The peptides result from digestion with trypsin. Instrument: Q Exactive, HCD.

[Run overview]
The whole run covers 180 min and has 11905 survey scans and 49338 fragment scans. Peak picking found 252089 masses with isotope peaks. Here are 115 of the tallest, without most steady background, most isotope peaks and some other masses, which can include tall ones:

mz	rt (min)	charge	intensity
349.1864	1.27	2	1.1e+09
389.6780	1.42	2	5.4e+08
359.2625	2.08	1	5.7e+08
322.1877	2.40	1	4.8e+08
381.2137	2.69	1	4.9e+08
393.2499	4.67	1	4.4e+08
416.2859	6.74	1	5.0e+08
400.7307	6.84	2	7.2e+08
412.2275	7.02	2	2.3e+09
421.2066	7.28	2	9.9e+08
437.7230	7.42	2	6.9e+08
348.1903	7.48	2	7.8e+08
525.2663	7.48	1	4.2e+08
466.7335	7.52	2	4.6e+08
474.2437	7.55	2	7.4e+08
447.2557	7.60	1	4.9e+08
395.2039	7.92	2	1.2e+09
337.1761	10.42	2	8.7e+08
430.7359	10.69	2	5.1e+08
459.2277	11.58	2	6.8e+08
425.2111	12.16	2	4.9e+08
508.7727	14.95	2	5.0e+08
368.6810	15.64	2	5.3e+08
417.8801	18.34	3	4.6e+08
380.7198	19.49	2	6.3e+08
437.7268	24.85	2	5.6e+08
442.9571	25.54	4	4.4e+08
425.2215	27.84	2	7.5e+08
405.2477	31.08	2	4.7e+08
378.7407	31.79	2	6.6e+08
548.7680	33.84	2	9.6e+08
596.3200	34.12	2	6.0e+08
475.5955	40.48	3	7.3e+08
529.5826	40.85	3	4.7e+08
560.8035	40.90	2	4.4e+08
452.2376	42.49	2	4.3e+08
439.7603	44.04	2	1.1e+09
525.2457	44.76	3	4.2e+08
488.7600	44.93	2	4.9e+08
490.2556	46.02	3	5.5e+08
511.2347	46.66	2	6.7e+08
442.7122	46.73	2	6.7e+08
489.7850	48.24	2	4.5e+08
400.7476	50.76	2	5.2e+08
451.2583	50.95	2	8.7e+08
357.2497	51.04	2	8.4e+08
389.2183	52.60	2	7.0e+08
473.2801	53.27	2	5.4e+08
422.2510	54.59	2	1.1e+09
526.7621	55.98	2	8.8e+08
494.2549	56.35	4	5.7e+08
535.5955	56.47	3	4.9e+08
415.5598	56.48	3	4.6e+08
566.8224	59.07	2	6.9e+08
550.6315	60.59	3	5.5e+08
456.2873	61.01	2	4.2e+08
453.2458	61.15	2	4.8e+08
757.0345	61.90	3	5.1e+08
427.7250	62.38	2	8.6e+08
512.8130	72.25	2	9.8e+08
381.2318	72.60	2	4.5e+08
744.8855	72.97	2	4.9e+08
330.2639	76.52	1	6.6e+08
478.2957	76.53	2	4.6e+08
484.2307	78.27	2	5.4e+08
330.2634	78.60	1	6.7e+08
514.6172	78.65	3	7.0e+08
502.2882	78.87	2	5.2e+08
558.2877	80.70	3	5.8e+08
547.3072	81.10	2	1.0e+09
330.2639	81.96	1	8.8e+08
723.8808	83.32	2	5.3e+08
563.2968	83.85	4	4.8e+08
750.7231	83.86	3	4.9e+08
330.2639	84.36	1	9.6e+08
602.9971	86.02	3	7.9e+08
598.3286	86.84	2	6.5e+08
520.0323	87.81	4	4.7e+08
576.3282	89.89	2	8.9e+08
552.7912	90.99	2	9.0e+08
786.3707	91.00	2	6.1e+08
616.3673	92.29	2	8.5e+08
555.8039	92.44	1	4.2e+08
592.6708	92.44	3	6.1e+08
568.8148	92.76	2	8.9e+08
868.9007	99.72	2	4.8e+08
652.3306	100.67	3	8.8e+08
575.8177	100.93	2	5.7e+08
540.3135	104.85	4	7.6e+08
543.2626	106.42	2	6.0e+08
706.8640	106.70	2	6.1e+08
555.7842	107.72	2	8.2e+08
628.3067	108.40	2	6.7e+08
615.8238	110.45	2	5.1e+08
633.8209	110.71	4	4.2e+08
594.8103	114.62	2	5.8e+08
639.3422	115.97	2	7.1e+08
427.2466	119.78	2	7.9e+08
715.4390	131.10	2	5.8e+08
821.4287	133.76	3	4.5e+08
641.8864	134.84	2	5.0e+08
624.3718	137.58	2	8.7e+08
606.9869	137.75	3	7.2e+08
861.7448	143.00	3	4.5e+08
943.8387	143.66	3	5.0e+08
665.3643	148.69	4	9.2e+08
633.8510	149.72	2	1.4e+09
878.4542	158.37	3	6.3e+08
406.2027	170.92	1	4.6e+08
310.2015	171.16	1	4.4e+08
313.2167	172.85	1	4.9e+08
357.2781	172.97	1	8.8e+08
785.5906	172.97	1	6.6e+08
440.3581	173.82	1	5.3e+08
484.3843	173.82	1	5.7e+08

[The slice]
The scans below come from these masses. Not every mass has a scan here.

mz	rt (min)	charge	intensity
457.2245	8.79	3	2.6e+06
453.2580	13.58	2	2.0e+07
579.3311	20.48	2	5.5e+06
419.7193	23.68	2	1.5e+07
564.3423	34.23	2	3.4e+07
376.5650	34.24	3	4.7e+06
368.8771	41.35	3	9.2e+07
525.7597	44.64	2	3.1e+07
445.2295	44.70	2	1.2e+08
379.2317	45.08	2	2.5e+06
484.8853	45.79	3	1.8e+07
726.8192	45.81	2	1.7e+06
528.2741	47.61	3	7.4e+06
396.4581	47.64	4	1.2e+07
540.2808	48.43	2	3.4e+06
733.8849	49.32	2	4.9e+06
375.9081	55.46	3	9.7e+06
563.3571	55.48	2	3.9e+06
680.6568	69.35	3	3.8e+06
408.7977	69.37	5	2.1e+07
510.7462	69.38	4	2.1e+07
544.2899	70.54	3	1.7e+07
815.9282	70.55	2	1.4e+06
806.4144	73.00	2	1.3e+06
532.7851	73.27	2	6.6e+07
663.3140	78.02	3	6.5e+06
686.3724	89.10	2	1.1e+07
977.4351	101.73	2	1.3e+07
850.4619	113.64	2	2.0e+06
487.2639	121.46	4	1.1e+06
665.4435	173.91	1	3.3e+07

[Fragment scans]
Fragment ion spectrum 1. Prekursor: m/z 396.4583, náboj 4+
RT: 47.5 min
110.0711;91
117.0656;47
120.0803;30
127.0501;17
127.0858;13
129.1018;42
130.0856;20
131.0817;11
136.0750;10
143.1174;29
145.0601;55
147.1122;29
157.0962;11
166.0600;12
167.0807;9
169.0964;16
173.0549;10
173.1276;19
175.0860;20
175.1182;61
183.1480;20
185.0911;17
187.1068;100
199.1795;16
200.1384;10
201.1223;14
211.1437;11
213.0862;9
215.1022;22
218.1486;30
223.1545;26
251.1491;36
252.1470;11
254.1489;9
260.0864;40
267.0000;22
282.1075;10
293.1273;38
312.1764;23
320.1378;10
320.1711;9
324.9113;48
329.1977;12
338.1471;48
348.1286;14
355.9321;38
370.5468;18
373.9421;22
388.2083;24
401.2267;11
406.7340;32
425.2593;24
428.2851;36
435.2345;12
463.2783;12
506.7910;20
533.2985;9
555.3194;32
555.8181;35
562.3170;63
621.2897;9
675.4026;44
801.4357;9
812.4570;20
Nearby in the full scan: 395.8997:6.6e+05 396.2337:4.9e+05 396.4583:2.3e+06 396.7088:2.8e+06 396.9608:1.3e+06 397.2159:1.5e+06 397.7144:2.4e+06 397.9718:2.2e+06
Ions assigned:
175.1182,y1 +R
312.1764,y2 +H
425.2593,y3 +L
562.3170,y4 +H
675.4026,y5 +I
812.4570,y6 +H
406.7340,y6²⁺
463.2783,y7²⁺ +L
506.7910,y8²⁺ +S
555.3194,y9²⁺ +P
370.5468,y9³⁺
145.0601,b2 +SG
260.0864,b3 +D
127.0501,b2-H2O
117.0656,a2
388.2083,internal-HIH
435.2345,internal-PSLH
110.0711,imm. H
555.8181,y9²⁺ M+1
Suggested sequence: SGDVDPSLHIHLHR
Est. probability: 99%

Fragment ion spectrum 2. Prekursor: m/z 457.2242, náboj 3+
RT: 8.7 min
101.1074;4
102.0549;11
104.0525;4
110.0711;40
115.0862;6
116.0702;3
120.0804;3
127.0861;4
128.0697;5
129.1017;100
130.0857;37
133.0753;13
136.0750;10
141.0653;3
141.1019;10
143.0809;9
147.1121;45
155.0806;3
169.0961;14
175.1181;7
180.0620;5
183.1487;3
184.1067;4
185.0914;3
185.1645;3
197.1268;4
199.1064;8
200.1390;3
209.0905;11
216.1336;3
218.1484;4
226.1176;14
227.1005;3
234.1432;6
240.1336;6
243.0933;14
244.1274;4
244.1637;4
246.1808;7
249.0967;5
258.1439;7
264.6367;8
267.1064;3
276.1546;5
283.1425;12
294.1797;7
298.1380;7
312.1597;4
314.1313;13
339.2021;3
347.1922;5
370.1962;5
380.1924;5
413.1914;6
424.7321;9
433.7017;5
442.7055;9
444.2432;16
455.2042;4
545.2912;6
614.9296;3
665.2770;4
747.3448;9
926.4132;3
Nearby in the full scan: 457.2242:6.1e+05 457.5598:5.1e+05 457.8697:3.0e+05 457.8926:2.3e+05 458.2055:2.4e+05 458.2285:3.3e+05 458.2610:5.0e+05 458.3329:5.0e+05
Ions assigned:
147.1121,y1 +K
276.1546,y2 +E
347.1922,y3 +A
444.2432,y4 +P
545.2912,y5 +T
747.3448,y7 +SD
442.7055,y8²⁺ +H
244.1274,b2 +DK
312.1597,b5²⁺ +LEH
413.1914,b7²⁺ +SD
926.4132,b8 +T
129.1017,y1-H2O
130.0857,y1-NH3
258.1439,y2-H2O
264.6367,y5-NH3²⁺
433.7017,y8-H2O²⁺
226.1176,b2-H2O
227.1005,b2-NH3
339.2021,b3-H2O
455.2042,b8-NH3²⁺
216.1336,a2
298.1380,internal-PAE
314.1313,internal-DTP
380.1924,internal-LEH
101.1074,imm. K
102.0549,imm. E
110.0711,imm. H
Suggested sequence: DKLEHSDTPAEK
Est. probability: 99%

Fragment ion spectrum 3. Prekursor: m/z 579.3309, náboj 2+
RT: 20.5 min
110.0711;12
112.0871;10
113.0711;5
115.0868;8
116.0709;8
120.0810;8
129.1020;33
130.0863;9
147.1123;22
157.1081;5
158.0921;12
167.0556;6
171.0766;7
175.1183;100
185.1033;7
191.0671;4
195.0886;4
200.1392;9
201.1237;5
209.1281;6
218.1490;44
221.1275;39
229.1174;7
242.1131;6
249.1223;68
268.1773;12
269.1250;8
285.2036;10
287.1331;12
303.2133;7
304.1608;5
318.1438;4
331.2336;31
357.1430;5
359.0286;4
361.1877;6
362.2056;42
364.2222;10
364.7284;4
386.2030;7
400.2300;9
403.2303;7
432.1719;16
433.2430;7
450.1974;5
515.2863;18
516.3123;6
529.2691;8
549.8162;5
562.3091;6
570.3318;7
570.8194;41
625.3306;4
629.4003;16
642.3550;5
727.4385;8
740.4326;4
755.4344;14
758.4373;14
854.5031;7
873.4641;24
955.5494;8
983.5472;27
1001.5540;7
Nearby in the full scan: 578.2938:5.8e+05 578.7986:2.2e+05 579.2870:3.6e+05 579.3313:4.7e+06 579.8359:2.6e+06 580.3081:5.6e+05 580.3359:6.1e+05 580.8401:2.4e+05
Ions assigned: no ion series assigned
Suggested sequence: unassigned

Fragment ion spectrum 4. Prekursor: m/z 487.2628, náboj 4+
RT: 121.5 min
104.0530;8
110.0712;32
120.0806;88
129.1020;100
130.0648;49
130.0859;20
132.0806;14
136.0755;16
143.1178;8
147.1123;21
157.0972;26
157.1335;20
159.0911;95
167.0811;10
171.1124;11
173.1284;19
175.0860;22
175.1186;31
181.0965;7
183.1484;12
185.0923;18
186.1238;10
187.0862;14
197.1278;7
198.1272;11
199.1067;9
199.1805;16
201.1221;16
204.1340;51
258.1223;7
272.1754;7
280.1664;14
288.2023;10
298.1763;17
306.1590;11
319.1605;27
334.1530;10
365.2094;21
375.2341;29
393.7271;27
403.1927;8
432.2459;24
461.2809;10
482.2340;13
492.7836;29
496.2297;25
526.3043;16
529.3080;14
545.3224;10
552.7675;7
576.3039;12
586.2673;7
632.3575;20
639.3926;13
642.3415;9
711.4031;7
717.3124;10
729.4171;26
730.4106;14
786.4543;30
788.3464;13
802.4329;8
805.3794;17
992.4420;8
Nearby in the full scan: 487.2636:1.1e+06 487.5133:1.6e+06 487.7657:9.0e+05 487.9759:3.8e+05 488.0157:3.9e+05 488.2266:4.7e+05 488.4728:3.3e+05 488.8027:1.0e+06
Ions assigned:
147.1123,y1 +K
204.1340,y2 +G
319.1605,y3 +D
432.2459,y4 +L
545.3224,y5 +I
632.3575,y6 +S
729.4171,y7 +P
365.2094,y7²⁺
805.3794,b7
403.1927,b7²⁺
496.2297,b8²⁺ +W
552.7675,b9²⁺ +L
129.1020,y1-H2O
130.0859,y1-NH3
186.1238,y2-H2O
711.4031,y7-H2O
175.0860,b3-H2O²⁺
586.2673,b5-NH3
717.3124,b6-NH3
788.3464,b7-NH3
280.1664,internal-LPS-H2O
298.1763,internal-LPS
104.0530,imm. M
110.0712,imm. H
159.0911,imm. W
Suggested sequence: QTHHVMAWLLPSILDGK
Est. probability: 99%

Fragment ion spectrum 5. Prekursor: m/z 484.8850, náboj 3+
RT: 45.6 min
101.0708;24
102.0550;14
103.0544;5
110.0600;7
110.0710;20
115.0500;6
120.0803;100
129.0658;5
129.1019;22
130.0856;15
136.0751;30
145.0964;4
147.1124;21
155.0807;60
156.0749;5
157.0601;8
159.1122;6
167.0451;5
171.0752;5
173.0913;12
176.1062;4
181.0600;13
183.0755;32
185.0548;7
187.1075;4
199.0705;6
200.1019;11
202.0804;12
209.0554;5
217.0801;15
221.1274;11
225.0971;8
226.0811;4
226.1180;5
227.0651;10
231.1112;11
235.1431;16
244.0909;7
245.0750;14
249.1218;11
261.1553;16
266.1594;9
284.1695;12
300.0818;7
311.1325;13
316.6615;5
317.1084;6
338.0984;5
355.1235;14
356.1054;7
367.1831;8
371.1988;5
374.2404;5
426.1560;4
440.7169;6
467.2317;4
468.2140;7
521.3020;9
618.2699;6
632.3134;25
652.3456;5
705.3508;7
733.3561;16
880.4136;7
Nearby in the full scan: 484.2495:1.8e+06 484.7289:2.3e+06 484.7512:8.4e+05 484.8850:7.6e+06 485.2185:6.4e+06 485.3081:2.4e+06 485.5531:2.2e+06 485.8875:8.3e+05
Ions assigned:
147.1124,y1 +K
284.1695,y2 +H
371.1988,y3 +S
632.3134,y5 +FN
316.6615,y5²⁺
733.3561,y6 +T
367.1831,y6²⁺
880.4136,y7 +F
440.7169,y7²⁺
129.1019,y1-H2O
130.0856,y1-NH3
266.1594,y2-H2O
467.2317,y4-H2O
468.2140,y4-NH3
618.2699,y10-NH3²⁺
183.0755,b2-H2O
311.1325,b3-H2O
426.1560,b4-H2O
102.0550,a1
173.0913,a2
200.1019,internal-AQ
202.0804,internal-NS
217.0801,internal-DE-CO
221.1274,internal-FT-CO
225.0971,internal-SH
227.0651,internal-DE-H2O
231.1112,internal-FT-H2O
244.0909,internal-QD
245.0750,internal-DE
249.1218,internal-FT
101.0708,imm. Q
110.0710,imm. H
120.0803,imm. F
Suggested sequence: EAQDEFTFNSHK
Est. probability: 99%

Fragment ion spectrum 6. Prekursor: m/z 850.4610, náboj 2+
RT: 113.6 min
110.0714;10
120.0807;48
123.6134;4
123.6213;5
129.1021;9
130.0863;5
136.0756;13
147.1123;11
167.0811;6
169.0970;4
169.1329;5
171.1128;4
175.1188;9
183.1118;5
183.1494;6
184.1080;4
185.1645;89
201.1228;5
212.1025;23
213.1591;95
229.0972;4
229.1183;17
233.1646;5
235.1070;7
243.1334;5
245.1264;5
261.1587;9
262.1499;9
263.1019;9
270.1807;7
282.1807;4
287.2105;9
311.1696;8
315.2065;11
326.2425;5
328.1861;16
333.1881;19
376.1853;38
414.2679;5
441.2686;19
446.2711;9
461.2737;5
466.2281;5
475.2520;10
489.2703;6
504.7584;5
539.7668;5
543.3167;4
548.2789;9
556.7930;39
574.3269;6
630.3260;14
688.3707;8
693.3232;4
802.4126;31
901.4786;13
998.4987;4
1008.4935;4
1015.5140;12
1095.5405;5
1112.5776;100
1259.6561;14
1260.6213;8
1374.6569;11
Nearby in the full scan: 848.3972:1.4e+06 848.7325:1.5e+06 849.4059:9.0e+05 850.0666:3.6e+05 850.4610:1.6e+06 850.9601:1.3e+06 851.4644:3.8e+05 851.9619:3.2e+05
Ions assigned:
175.1188,y1 +R
262.1499,y2 +S
333.1881,y3 +A
446.2711,y4 +I
574.3269,y5 +Q
688.3707,y6 +N
802.4126,y7 +N
901.4786,y8 +V
1015.5140,y9 +N
1112.5776,y10 +P
556.7930,y10²⁺
1259.6561,y11 +F
630.3260,y11²⁺
1374.6569,y12 +D
213.1591,b2 +LV
326.2425,b3 +L
441.2686,b4 +D
245.1264,y2-NH3
998.4987,y9-NH3
1095.5405,y10-NH3
548.2789,y10-NH3²⁺
185.1645,a2
184.1080,internal-PN-CO
201.1228,internal-LD-CO
212.1025,internal-PN
229.1183,internal-LD
235.1070,internal-DF-CO
263.1019,internal-DF
311.1696,internal-PNV
328.1861,internal-VLD
376.1853,internal-LDF
475.2520,internal-VLDF
120.0807,imm. F
Suggested sequence: LVLDFPNVNNQIASR
Est. probability: 99%

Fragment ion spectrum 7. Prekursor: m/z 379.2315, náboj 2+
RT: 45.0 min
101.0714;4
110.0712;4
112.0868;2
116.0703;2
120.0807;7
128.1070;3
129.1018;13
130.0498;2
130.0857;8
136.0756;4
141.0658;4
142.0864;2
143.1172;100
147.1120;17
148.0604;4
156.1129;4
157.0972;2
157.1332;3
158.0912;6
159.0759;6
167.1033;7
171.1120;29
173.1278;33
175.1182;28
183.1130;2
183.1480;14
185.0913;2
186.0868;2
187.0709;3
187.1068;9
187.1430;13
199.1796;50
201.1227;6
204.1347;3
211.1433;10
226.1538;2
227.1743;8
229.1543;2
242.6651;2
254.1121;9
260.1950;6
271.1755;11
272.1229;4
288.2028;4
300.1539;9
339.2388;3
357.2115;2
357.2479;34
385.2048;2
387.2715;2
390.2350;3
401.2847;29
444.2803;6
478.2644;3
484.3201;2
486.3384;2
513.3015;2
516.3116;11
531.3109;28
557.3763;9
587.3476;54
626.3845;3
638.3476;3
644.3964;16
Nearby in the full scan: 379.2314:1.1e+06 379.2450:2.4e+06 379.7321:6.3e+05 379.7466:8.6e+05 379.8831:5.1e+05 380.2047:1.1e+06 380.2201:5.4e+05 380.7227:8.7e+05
Ions assigned:
175.1182,y1 +R
288.2028,y2 +I
401.2847,y3 +I
516.3116,y4 +D
587.3476,y5 +A
171.1120,b2 +AV
158.0912,y1-NH3
271.1755,y2-NH3
143.1172,a2
300.1539,internal-ADI
112.0868,imm. R-NH3
Suggested sequence: AVADIIR
Est. probability: 80%

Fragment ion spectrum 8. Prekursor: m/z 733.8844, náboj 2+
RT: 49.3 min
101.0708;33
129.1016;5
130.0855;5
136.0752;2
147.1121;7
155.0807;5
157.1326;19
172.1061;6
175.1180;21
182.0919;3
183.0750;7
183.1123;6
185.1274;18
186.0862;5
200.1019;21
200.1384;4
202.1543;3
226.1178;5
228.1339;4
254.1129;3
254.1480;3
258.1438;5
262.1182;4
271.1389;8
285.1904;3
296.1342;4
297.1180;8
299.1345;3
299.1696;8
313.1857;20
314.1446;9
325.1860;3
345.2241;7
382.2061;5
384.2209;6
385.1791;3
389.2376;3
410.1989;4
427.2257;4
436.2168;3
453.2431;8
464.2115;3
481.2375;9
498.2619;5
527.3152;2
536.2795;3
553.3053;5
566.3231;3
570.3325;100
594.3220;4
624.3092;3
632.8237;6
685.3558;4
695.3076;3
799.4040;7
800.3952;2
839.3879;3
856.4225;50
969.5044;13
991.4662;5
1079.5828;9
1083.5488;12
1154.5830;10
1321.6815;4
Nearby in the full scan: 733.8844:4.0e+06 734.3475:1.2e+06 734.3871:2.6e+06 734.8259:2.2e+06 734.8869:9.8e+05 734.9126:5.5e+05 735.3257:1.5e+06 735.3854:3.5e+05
Ions assigned:
175.1180,y1 +R
345.2241,y3 +GI
570.3325,y5 +PQ
685.3558,y6 +D
799.4040,y7 +N
856.4225,y8 +G
969.5044,y9 +I
1083.5488,y10 +N
1154.5830,y11 +A
185.1274,b2 +LA
313.1857,b3 +Q
384.2209,b4 +A
498.2619,b5 +N
553.3053,y5-NH3
839.3879,y8-NH3
632.8237,y12-H2O²⁺
481.2375,b5-NH3
594.3220,b6-NH3
157.1326,a2
285.1904,a3
172.1061,internal-AQ-CO
186.0862,internal-AN
200.1019,internal-AQ
200.1384,internal-NI-CO
226.1178,internal-PQ
228.1339,internal-NI
271.1389,internal-AQA
299.1696,internal-ANI
314.1446,internal-QAN
385.1791,internal-AQAN
427.2257,internal-QANI
101.0708,imm. Q
Suggested sequence: LAQANIGNDPQGIR
Est. probability: 99%

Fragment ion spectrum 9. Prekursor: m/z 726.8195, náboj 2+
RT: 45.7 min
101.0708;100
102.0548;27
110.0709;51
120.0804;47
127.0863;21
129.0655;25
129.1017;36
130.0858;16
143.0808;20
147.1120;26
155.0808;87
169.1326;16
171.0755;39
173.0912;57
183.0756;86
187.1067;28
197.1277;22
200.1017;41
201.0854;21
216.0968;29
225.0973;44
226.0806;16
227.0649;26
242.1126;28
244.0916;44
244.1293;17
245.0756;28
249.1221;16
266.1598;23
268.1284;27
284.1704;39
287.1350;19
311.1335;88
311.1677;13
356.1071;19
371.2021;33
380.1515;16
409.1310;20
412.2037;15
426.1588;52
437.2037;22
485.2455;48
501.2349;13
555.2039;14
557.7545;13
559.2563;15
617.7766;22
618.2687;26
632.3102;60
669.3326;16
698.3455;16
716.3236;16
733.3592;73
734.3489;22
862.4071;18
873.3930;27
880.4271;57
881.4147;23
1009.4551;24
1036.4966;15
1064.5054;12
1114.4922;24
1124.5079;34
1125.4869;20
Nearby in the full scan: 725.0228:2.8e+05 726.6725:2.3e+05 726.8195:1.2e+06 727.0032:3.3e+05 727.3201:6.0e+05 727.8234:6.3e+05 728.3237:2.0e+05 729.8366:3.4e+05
Same neutral mass as scan 5, at another charge and at about the same time. Shared peaks include that scan's y1, y2, y3, y5, y6 and y7.
Ions assigned:
147.1120,y1 +K
284.1704,y2 +H
371.2021,y3 +S
485.2455,y4 +N
632.3102,y5 +F
733.3592,y6 +T
880.4271,y7 +F
1124.5079,y9 +DE
201.0854,b2 +EA
129.1017,y1-H2O
130.0858,y1-NH3
266.1598,y2-H2O
862.4071,y7-H2O
617.7766,y10-H2O²⁺
618.2687,y10-NH3²⁺
183.0756,b2-H2O
311.1335,b3-H2O
426.1588,b4-H2O
555.2039,b5-H2O
102.0548,a1
173.0912,a2
200.1017,internal-AQ
216.0968,internal-QD-CO
225.0973,internal-SH
227.0649,internal-DE-H2O
244.0916,internal-QD
245.0756,internal-DE
249.1221,internal-FT
101.0708,imm. Q
110.0709,imm. H
120.0804,imm. F
Suggested sequence: EAQDEFTFNSHK
Est. probability: 99%

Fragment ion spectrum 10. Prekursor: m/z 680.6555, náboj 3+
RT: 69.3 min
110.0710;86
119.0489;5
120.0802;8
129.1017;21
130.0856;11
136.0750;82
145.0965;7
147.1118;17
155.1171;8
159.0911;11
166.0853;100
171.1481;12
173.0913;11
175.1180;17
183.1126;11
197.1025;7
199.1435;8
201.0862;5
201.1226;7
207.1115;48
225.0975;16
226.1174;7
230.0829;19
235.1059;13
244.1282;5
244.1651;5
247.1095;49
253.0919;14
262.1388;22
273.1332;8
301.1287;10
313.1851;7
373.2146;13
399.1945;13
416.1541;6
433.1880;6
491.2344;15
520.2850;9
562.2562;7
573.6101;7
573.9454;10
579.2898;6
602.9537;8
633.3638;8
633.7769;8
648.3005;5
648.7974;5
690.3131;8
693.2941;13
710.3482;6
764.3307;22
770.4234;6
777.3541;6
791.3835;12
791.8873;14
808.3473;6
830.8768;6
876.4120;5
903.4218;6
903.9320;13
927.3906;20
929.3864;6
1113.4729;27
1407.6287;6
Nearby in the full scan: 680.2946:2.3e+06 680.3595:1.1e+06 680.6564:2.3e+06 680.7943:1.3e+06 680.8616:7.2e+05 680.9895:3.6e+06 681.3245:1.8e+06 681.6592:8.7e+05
Ions assigned:
147.1118,y1 +K
262.1388,y2 +D
399.1945,y3 +H
562.2562,y4 +Y
791.3835,y12²⁺
573.6101,y13³⁺ +H
903.4218,y14²⁺ +S
235.1059,b2 +AY
633.7769,b10²⁺
690.3131,b11²⁺ +L
129.1017,y1-H2O
130.0856,y1-NH3
244.1282,y2-H2O
207.1115,a2
416.1541,internal-YHD
110.0710,imm. H
120.0802,imm. F
136.0750,imm. Y
573.9454,y13³⁺ M+1
791.8873,y12²⁺ M+1
Suggested sequence: AYSHYERPFDLVYHDK
Est. probability: 99%

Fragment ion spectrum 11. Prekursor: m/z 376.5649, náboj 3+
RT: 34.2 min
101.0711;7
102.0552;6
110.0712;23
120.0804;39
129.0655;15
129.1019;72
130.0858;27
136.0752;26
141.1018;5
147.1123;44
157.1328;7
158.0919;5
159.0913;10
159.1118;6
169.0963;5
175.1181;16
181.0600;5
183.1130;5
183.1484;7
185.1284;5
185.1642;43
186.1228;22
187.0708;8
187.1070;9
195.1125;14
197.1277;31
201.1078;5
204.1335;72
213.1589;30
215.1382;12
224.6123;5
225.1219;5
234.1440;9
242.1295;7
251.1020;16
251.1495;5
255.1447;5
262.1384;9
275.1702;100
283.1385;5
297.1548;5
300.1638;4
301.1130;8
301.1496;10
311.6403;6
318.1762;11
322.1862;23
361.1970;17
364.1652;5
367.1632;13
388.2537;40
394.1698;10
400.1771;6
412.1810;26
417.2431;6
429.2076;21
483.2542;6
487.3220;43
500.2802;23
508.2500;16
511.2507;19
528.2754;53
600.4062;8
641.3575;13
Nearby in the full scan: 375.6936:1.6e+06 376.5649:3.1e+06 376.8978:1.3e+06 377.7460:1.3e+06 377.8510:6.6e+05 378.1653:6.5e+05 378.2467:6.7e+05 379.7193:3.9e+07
Ions assigned:
147.1123,y1 +K
204.1335,y2 +G
275.1702,y3 +A
388.2537,y4 +I
487.3220,y5 +V
600.4062,y6 +I
186.1228,b2 +KG
301.1496,b3 +D
429.2076,b4 +Q
528.2754,b5 +V
641.3575,b6 +I
129.1019,y1-H2O
130.0858,y1-NH3
187.1070,y2-NH3
169.0963,b2-NH3
283.1385,b3-H2O
412.1810,b4-NH3
511.2507,b5-NH3
500.2802,a5
129.0655,internal-AG
157.1328,internal-IA-CO
185.1284,internal-IA
185.1642,internal-VI-CO
213.1589,internal-VI
301.1130,internal-GDQ
101.0711,imm. Q
Suggested sequence: KGDQVIVIAGK
Est. probability: 99%

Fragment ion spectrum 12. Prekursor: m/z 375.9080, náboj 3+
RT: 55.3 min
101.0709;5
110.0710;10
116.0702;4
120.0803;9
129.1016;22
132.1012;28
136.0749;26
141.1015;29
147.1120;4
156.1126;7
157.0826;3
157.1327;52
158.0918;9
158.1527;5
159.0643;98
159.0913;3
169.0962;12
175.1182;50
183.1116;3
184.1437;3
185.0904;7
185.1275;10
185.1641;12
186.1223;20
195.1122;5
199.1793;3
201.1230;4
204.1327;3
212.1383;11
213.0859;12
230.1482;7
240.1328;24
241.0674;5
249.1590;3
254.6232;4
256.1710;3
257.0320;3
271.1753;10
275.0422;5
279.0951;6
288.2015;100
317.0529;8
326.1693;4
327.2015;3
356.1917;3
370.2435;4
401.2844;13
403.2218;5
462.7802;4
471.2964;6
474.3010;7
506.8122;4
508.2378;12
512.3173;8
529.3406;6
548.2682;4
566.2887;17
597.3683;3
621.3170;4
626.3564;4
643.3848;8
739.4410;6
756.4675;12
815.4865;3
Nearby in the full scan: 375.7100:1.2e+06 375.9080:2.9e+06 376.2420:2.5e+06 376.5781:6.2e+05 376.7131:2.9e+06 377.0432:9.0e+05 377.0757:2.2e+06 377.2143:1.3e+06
Ions assigned:
175.1182,y1 +R
288.2015,y2 +L
401.2844,y3 +I
529.3406,y4 +Q
643.3848,y5 +N
756.4675,y6 +L
471.2964,y7²⁺ +K[Carbamidomethyl]
506.8122,y8²⁺ +A
185.1275,b2 +LA
370.2435,b3 +K[Carbamidomethyl]
597.3683,b5 +LN
158.0918,y1-NH3
271.1753,y2-NH3
512.3173,y4-NH3
626.3564,y5-NH3
739.4410,y6-NH3
462.7802,y7-NH3²⁺
157.1327,a2
356.1917,internal-LNQ
101.0709,imm. Q
Suggested sequence: LAK[Carbamidomethyl]LNQILR
Est. probability: 85%

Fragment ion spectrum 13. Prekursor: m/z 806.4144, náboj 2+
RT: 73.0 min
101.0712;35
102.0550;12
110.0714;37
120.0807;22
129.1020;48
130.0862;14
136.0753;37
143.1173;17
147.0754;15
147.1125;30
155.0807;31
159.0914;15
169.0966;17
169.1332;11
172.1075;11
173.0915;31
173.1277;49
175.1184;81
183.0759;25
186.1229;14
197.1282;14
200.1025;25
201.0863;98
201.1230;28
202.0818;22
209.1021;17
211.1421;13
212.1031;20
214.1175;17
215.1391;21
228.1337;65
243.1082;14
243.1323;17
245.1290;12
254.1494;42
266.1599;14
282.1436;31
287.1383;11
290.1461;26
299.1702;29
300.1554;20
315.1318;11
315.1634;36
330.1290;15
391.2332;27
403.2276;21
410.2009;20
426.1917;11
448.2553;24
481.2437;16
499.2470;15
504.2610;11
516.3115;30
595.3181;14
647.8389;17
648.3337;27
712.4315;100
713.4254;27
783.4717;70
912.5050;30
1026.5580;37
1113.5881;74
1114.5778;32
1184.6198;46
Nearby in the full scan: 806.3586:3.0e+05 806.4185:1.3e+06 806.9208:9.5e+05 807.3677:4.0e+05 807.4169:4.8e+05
Ions assigned:
175.1184,y1 +R
290.1461,y2 +D
403.2276,y3 +L
516.3115,y4 +L
712.4315,y6 +PV
783.4717,y7 +A
912.5050,y8 +E
1026.5580,y9 +N
1113.5881,y10 +S
1184.6198,y11 +A
201.0863,b2 +EA
300.1554,b3 +V
499.2470,b5 +QA
647.8389,y12-H2O²⁺
648.3337,y12-NH3²⁺
183.0759,b2-H2O
282.1436,b3-H2O
410.2009,b4-H2O
481.2437,b5-H2O
102.0550,a1
173.0915,a2
169.0966,internal-AP
169.1332,internal-PV-CO
172.1075,internal-QA-CO
197.1282,internal-PV
200.1025,internal-QA
202.0818,internal-SN
228.1337,internal-VQ
299.1702,internal-AVQ
101.0712,imm. Q
Suggested sequence: EAVQASNEAPVLLDR
Est. probability: 99%

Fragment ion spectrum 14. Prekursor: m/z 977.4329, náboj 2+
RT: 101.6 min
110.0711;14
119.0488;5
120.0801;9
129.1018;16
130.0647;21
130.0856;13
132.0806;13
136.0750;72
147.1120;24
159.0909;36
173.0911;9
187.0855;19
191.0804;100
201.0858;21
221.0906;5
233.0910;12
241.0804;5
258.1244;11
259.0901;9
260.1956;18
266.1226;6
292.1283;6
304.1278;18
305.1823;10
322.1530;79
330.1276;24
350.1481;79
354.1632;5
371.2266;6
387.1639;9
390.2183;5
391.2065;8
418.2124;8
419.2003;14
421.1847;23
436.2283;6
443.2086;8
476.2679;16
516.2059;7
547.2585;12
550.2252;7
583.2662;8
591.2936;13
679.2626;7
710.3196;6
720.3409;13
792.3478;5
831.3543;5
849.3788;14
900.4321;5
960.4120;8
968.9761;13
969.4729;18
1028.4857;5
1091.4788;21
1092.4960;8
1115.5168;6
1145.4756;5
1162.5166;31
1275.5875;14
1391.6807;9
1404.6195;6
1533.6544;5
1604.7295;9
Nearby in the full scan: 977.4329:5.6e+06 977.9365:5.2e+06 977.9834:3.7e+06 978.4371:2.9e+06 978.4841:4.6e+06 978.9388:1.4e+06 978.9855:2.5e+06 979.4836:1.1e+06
Ions assigned:
147.1120,y1 +K
260.1956,y2 +L
476.2679,y4 +SE
591.2936,y5 +D
720.3409,y6 +E
849.3788,y7 +E
1091.4788,y9 +NQ
1162.5166,y10 +A
1275.5875,y11 +L
1604.7295,y14 +AEE
350.1481,b2 +YW
421.1847,b3 +A
550.2252,b4 +E
679.2626,b5 +E
792.3478,b6 +L
129.1018,y1-H2O
130.0856,y1-NH3
371.2266,y3-H2O
1145.4756,y10-NH3
960.4120,b8-NH3
322.1530,a2
173.0911,internal-AE-CO
201.0858,internal-AE
241.0804,internal-EE-H2O
258.1244,internal-WA
259.0901,internal-EE
330.1276,internal-AEE
387.1639,internal-WAE
443.2086,internal-AEEL
516.2059,internal-WAEE
136.0750,imm. Y
159.0909,imm. W
Suggested sequence: YWAEELANQEEDSELK
Est. probability: 99%

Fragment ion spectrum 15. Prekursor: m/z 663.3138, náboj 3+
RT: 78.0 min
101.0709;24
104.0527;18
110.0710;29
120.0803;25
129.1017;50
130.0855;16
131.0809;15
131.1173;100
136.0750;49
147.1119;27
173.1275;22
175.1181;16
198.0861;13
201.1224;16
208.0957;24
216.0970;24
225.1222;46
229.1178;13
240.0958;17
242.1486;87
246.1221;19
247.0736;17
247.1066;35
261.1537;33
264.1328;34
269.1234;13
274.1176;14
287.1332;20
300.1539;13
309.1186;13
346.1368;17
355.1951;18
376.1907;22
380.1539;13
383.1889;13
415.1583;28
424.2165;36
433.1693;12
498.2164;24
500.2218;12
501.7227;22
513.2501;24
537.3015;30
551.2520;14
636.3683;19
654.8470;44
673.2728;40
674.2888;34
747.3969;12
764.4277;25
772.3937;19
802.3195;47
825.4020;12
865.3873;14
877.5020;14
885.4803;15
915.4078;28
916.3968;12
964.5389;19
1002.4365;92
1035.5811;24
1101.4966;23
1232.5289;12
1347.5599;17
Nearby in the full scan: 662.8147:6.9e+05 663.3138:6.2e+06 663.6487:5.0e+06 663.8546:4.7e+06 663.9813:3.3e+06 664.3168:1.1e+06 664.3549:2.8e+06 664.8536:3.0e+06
Ions assigned:
175.1181,y1 +R
376.1907,y3 +NS
513.2501,y4 +H
673.2728,y5 +C[Carbamidomethyl]
802.3195,y6 +E
915.4078,y7 +L
1002.4365,y8 +S
501.7227,y8²⁺
1101.4966,y9 +V
551.2520,y9²⁺
1232.5289,y10 +M
1347.5599,y11 +D
674.2888,y11²⁺
242.1486,b2 +LQ
865.3873,y15-NH3²⁺
225.1222,b2-NH3
269.1234,internal-QSA-H2O
287.1332,internal-QSA
300.1539,internal-AID
433.1693,internal-DMVS
101.0709,imm. Q
104.0527,imm. M
110.0710,imm. H
Suggested sequence: LQQSAIDMVSLEC[Carbamidomethyl]HNSR
Est. probability: 99%

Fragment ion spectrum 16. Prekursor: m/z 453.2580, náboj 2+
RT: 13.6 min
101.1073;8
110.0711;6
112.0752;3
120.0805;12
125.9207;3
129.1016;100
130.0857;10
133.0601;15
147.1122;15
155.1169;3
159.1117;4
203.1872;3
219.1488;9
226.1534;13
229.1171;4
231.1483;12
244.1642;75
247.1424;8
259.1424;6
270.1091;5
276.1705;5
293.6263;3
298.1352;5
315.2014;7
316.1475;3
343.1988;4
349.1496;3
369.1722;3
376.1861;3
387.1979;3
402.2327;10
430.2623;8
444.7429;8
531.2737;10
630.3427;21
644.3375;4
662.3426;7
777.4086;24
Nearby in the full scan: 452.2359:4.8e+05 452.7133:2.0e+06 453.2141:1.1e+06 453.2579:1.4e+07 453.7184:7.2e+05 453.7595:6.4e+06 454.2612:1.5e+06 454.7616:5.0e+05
Ions assigned: no ion series assigned
Suggested sequence: unknown

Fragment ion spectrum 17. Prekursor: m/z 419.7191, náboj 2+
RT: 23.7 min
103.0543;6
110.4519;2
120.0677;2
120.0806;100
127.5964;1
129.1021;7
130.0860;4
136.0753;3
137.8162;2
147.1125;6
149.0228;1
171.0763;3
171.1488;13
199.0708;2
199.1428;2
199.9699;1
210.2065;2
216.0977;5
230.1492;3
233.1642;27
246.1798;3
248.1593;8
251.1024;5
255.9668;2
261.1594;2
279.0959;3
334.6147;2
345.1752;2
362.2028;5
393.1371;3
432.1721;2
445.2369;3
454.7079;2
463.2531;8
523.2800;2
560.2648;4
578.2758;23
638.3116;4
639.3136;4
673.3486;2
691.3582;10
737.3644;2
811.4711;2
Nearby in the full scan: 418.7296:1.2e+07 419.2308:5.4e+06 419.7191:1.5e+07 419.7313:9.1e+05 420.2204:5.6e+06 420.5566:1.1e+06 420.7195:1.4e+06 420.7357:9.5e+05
Ions assigned:
147.1125,y1 +K
248.1593,y2 +T
362.2028,y3 +N
463.2531,y4 +T
578.2758,y5 +D
691.3582,y6 +L
261.1594,b2 +FL
129.1021,y1-H2O
130.0860,y1-NH3
230.1492,y2-H2O
345.1752,y3-NH3
445.2369,y4-H2O
560.2648,y5-H2O
673.3486,y6-H2O
233.1642,a2
216.0977,internal-TN
432.1721,internal-DTNT
120.0806,imm. F
Suggested sequence: FLDTNTK
Est. probability: 98%

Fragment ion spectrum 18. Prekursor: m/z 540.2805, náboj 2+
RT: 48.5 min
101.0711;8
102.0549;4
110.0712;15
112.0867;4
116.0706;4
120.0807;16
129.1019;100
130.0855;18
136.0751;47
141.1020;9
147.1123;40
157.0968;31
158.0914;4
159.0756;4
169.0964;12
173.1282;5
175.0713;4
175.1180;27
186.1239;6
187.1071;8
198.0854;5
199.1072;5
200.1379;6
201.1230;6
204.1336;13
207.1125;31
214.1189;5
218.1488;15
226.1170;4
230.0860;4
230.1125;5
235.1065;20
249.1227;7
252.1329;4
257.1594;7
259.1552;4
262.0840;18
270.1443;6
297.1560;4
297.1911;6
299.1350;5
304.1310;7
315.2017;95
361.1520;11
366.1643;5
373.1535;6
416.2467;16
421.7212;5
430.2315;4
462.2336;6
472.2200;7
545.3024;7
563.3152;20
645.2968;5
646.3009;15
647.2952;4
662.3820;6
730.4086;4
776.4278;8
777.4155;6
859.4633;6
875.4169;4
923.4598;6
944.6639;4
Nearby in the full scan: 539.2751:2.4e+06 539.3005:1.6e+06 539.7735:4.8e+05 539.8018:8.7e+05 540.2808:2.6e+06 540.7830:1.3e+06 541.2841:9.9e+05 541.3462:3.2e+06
Ions assigned:
147.1123,y1 +K
218.1488,y2 +A
315.2017,y3 +P
416.2467,y4 +T
563.3152,y5 +F
662.3820,y6 +V
776.4278,y7 +N
923.4598,y8 +M[Oxidation]
462.2336,y8²⁺
157.0968,b2 +GV
304.1310,b3 +M[Oxidation]
130.0855,y1-NH3
200.1379,y2-H2O
201.1230,y2-NH3
297.1911,y3-H2O
545.3024,y5-H2O
859.4633,y8-CH4SO
430.2315,y8-CH4SO²⁺
646.3009,b6-H2O
129.1019,a2
141.1020,internal-PA-CO
169.0964,internal-PA
186.1239,internal-NV-CO
199.1072,internal-TP
214.1189,internal-NV
249.1227,internal-FT
252.1329,internal-TPA-H2O
262.0840,internal-M[Oxidation]N
270.1443,internal-TPA
361.1520,internal-VM[Oxidation]N
120.0807,imm. F
Suggested sequence: GVM[Oxidation]NVFTPAK
Est. probability: 99%

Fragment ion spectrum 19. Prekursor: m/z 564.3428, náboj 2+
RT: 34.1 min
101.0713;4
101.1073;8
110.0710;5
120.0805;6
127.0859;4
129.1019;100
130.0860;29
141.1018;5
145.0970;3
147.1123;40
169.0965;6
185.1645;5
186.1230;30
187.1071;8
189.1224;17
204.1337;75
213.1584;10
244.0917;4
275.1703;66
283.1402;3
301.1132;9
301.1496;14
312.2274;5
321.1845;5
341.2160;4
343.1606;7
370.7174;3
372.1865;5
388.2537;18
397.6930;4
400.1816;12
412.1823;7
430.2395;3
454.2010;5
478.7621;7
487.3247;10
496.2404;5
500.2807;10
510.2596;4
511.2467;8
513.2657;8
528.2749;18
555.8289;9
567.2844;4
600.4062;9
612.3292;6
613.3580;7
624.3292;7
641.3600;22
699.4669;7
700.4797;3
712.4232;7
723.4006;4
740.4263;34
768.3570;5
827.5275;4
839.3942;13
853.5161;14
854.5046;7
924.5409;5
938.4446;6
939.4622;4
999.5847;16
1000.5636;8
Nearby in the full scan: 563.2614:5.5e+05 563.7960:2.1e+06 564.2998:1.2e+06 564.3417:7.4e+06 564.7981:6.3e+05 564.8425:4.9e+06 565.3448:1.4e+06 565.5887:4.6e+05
Same neutral mass as scan 11, at another charge and at about the same time. The peaks in common include scan 11's b5, b6, y1, y2, y3, y4, y5 and y6.
Ions assigned:
147.1123,y1 +K
204.1337,y2 +G
275.1703,y3 +A
388.2537,y4 +I
487.3247,y5 +V
600.4062,y6 +I
699.4669,y7 +V
827.5275,y8 +Q
999.5847,y10 +GD
186.1230,b2 +KG
301.1496,b3 +D
528.2749,b5 +QV
641.3600,b6 +I
321.1845,b6²⁺
740.4263,b7 +V
370.7174,b7²⁺
853.5161,b8 +I
924.5409,b9 +A
129.1019,y1-H2O
130.0860,y1-NH3
187.1071,y2-NH3
169.0965,b2-NH3
283.1402,b3-H2O
412.1823,b4-NH3
510.2596,b5-H2O
511.2467,b5-NH3
624.3292,b6-NH3
723.4006,b7-NH3
101.1073,a1
500.2807,a5
555.8289,prec-NH3²⁺
185.1645,internal-VI-CO
213.1584,internal-VI
244.0917,internal-DQ
301.1132,internal-GDQ
312.2274,internal-VIV
341.2160,internal-QVI
343.1606,internal-DQV
400.1816,internal-GDQV
101.0713,imm. Q
Suggested sequence: KGDQVIVIAGK
Est. probability: 99%

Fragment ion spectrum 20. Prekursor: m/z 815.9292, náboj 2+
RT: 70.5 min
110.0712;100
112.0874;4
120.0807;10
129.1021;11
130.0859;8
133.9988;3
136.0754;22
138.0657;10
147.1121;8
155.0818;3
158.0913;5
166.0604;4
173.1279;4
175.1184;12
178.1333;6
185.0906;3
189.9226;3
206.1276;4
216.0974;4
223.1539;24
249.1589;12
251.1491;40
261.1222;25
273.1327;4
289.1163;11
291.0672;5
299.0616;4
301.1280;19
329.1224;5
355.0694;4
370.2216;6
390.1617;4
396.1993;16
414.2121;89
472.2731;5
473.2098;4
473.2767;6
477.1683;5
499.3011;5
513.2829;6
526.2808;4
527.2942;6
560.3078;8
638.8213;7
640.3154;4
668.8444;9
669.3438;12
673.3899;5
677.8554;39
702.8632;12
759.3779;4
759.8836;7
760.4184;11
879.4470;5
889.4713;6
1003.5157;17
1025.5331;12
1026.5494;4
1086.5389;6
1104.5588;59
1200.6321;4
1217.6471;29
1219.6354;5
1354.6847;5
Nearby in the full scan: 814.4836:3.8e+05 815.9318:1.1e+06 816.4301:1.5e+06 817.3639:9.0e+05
Ions assigned:
175.1184,y1 +R
473.2767,y4 +QGL
560.3078,y5 +S
673.3899,y6 +L
760.4184,y7 +S
889.4713,y8 +E
1003.5157,y9 +N
1104.5588,y10 +T
1217.6471,y11 +L
1354.6847,y12 +H
677.8554,y12²⁺
759.3779,y13²⁺ +Y
414.2121,b3 +IYH
527.2942,b4 +L
158.0913,y1-NH3
1086.5389,y10-H2O
1200.6321,y11-NH3
668.8444,y12-H2O²⁺
669.3438,y12-NH3²⁺
396.1993,b3-H2O
249.1589,a2
499.3011,a4
216.0974,internal-TN
223.1539,internal-HL-CO
251.1491,internal-HL
273.1327,internal-YH-CO
301.1280,internal-YH
110.0712,imm. H
112.0874,imm. R-NH3
136.0754,imm. Y
Suggested sequence: IYHLTNESLSQGLR
Est. probability: 99%

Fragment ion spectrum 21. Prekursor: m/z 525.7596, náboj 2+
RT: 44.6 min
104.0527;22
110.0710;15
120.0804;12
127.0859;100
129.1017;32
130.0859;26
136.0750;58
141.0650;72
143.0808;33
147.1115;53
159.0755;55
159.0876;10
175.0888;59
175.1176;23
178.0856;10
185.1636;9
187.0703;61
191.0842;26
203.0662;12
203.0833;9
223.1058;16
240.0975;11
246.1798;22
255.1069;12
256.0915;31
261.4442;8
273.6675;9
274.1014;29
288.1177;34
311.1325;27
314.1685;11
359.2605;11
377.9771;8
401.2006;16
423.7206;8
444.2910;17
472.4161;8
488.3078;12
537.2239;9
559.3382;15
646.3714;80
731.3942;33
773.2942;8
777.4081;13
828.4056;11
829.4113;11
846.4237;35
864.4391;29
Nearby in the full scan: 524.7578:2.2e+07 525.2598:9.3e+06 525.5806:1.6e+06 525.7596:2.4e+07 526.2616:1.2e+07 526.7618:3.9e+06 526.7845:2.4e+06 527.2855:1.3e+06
Ions assigned:
147.1115,y1 +K
246.1798,y2 +V
359.2605,y3 +L
488.3078,y4 +E
559.3382,y5 +A
646.3714,y6 +S
777.4081,y7 +M
864.4391,y8 +S
187.0703,b2 +AD
274.1014,b3 +S
129.1017,y1-H2O
130.0859,y1-NH3
846.4237,y8-H2O
423.7206,y8-H2O²⁺
256.0915,b3-H2O
159.0755,a2
203.0662,internal-DS
288.1177,internal-SAE
314.1685,internal-AEL
401.2006,internal-SAEL
104.0527,imm. M
Suggested sequence: ADSMSAELVK
Est. probability: 99%

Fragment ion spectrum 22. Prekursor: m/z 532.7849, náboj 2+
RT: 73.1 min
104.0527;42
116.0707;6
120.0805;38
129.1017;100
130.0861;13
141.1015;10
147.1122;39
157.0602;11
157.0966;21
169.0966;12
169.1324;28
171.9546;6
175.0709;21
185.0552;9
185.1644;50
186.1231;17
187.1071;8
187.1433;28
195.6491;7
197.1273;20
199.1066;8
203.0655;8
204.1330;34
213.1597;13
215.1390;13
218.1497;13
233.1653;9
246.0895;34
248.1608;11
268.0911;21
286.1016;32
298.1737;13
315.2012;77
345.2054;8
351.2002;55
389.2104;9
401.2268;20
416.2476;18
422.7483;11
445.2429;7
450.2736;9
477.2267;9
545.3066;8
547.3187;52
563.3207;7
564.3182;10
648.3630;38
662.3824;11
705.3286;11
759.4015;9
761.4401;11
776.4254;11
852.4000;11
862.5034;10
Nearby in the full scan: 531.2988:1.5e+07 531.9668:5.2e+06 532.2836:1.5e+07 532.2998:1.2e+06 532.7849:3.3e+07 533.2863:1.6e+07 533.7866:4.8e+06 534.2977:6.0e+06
Ions assigned:
147.1122,y1 +K
218.1497,y2 +A
315.2012,y3 +P
416.2476,y4 +T
563.3207,y5 +F
662.3824,y6 +V
776.4254,y7 +N
157.0966,b2 +GV
130.0861,y1-NH3
298.1737,y3-NH3
545.3066,y5-H2O
759.4015,y7-NH3
129.1017,a2
445.2429,internal-VFTP
104.0527,imm. M
120.0805,imm. F
Suggested sequence: GVMNVFTPAK at M+1
Est. probability: 99%

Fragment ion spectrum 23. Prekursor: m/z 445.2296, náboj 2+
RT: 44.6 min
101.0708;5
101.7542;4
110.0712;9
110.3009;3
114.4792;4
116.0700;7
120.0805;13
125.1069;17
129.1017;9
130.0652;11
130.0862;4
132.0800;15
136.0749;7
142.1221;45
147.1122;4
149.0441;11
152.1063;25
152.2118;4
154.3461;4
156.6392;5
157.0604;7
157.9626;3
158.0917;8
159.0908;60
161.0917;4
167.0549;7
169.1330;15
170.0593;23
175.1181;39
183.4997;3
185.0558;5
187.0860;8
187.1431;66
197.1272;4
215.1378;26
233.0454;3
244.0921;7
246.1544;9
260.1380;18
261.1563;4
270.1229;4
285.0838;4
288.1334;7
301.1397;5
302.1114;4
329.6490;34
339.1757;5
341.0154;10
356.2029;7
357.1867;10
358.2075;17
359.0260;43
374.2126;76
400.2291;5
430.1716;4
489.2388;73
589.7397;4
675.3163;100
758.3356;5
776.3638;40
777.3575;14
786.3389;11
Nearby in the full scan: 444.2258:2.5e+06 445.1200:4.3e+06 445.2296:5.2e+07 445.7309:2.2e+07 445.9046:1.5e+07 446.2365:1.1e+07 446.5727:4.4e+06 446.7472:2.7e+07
Ions assigned:
175.1181,y1 +R
246.1544,y2 +A
374.2126,y3 +Q
489.2388,y4 +D
675.3163,y5 +W
776.3638,y6 +T
215.1378,b2 +LT
158.0917,y1-NH3
356.2029,y3-H2O
357.1867,y3-NH3
329.6490,y5-NH3²⁺
197.1272,b2-H2O
187.1431,a2
244.0921,internal-DQ
260.1380,internal-TW-CO
270.1229,internal-TW-H2O
288.1334,internal-TW
302.1114,internal-WD
430.1716,internal-WDQ
101.0708,imm. Q
159.0908,imm. W
Suggested sequence: LTWDQAR
Est. probability: 99%

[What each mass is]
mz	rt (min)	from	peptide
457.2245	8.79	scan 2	DKLEHSDTPAEK
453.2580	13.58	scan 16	unknown
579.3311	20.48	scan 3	unknown
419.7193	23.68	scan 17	FLDTNTK
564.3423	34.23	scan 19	KGDQVIVIAGK
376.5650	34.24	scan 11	KGDQVIVIAGK
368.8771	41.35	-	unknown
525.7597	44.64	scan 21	ADSMSAELVK
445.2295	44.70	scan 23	LTWDQAR
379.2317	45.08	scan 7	AVADIIR (uncertain)
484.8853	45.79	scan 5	EAQDEFTFNSHK
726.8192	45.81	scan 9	EAQDEFTFNSHK
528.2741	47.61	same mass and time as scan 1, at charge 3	SGDVDPSLHIHLHR
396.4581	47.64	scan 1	SGDVDPSLHIHLHR
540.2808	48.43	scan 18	GVM[Oxidation]NVFTPAK
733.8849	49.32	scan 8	LAQANIGNDPQGIR
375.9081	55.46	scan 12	LAK[Carbamidomethyl]LNQILR
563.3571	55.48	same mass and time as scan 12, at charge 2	LAK[Carbamidomethyl]LNQILR
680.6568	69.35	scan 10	AYSHYERPFDLVYHDK
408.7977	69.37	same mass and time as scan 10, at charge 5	AYSHYERPFDLVYHDK
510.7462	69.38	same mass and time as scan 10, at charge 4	AYSHYERPFDLVYHDK
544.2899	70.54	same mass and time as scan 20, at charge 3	IYHLTNESLSQGLR
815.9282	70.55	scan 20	IYHLTNESLSQGLR
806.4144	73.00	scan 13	EAVQASNEAPVLLDR
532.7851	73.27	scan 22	GVMNVFTPAK at M+1
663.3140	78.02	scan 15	LQQSAIDMVSLEC[Carbamidomethyl]HNSR
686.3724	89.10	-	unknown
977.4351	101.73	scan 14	YWAEELANQEEDSELK
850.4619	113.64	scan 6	LVLDFPNVNNQIASR
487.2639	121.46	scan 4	QTHHVMAWLLPSILDGK
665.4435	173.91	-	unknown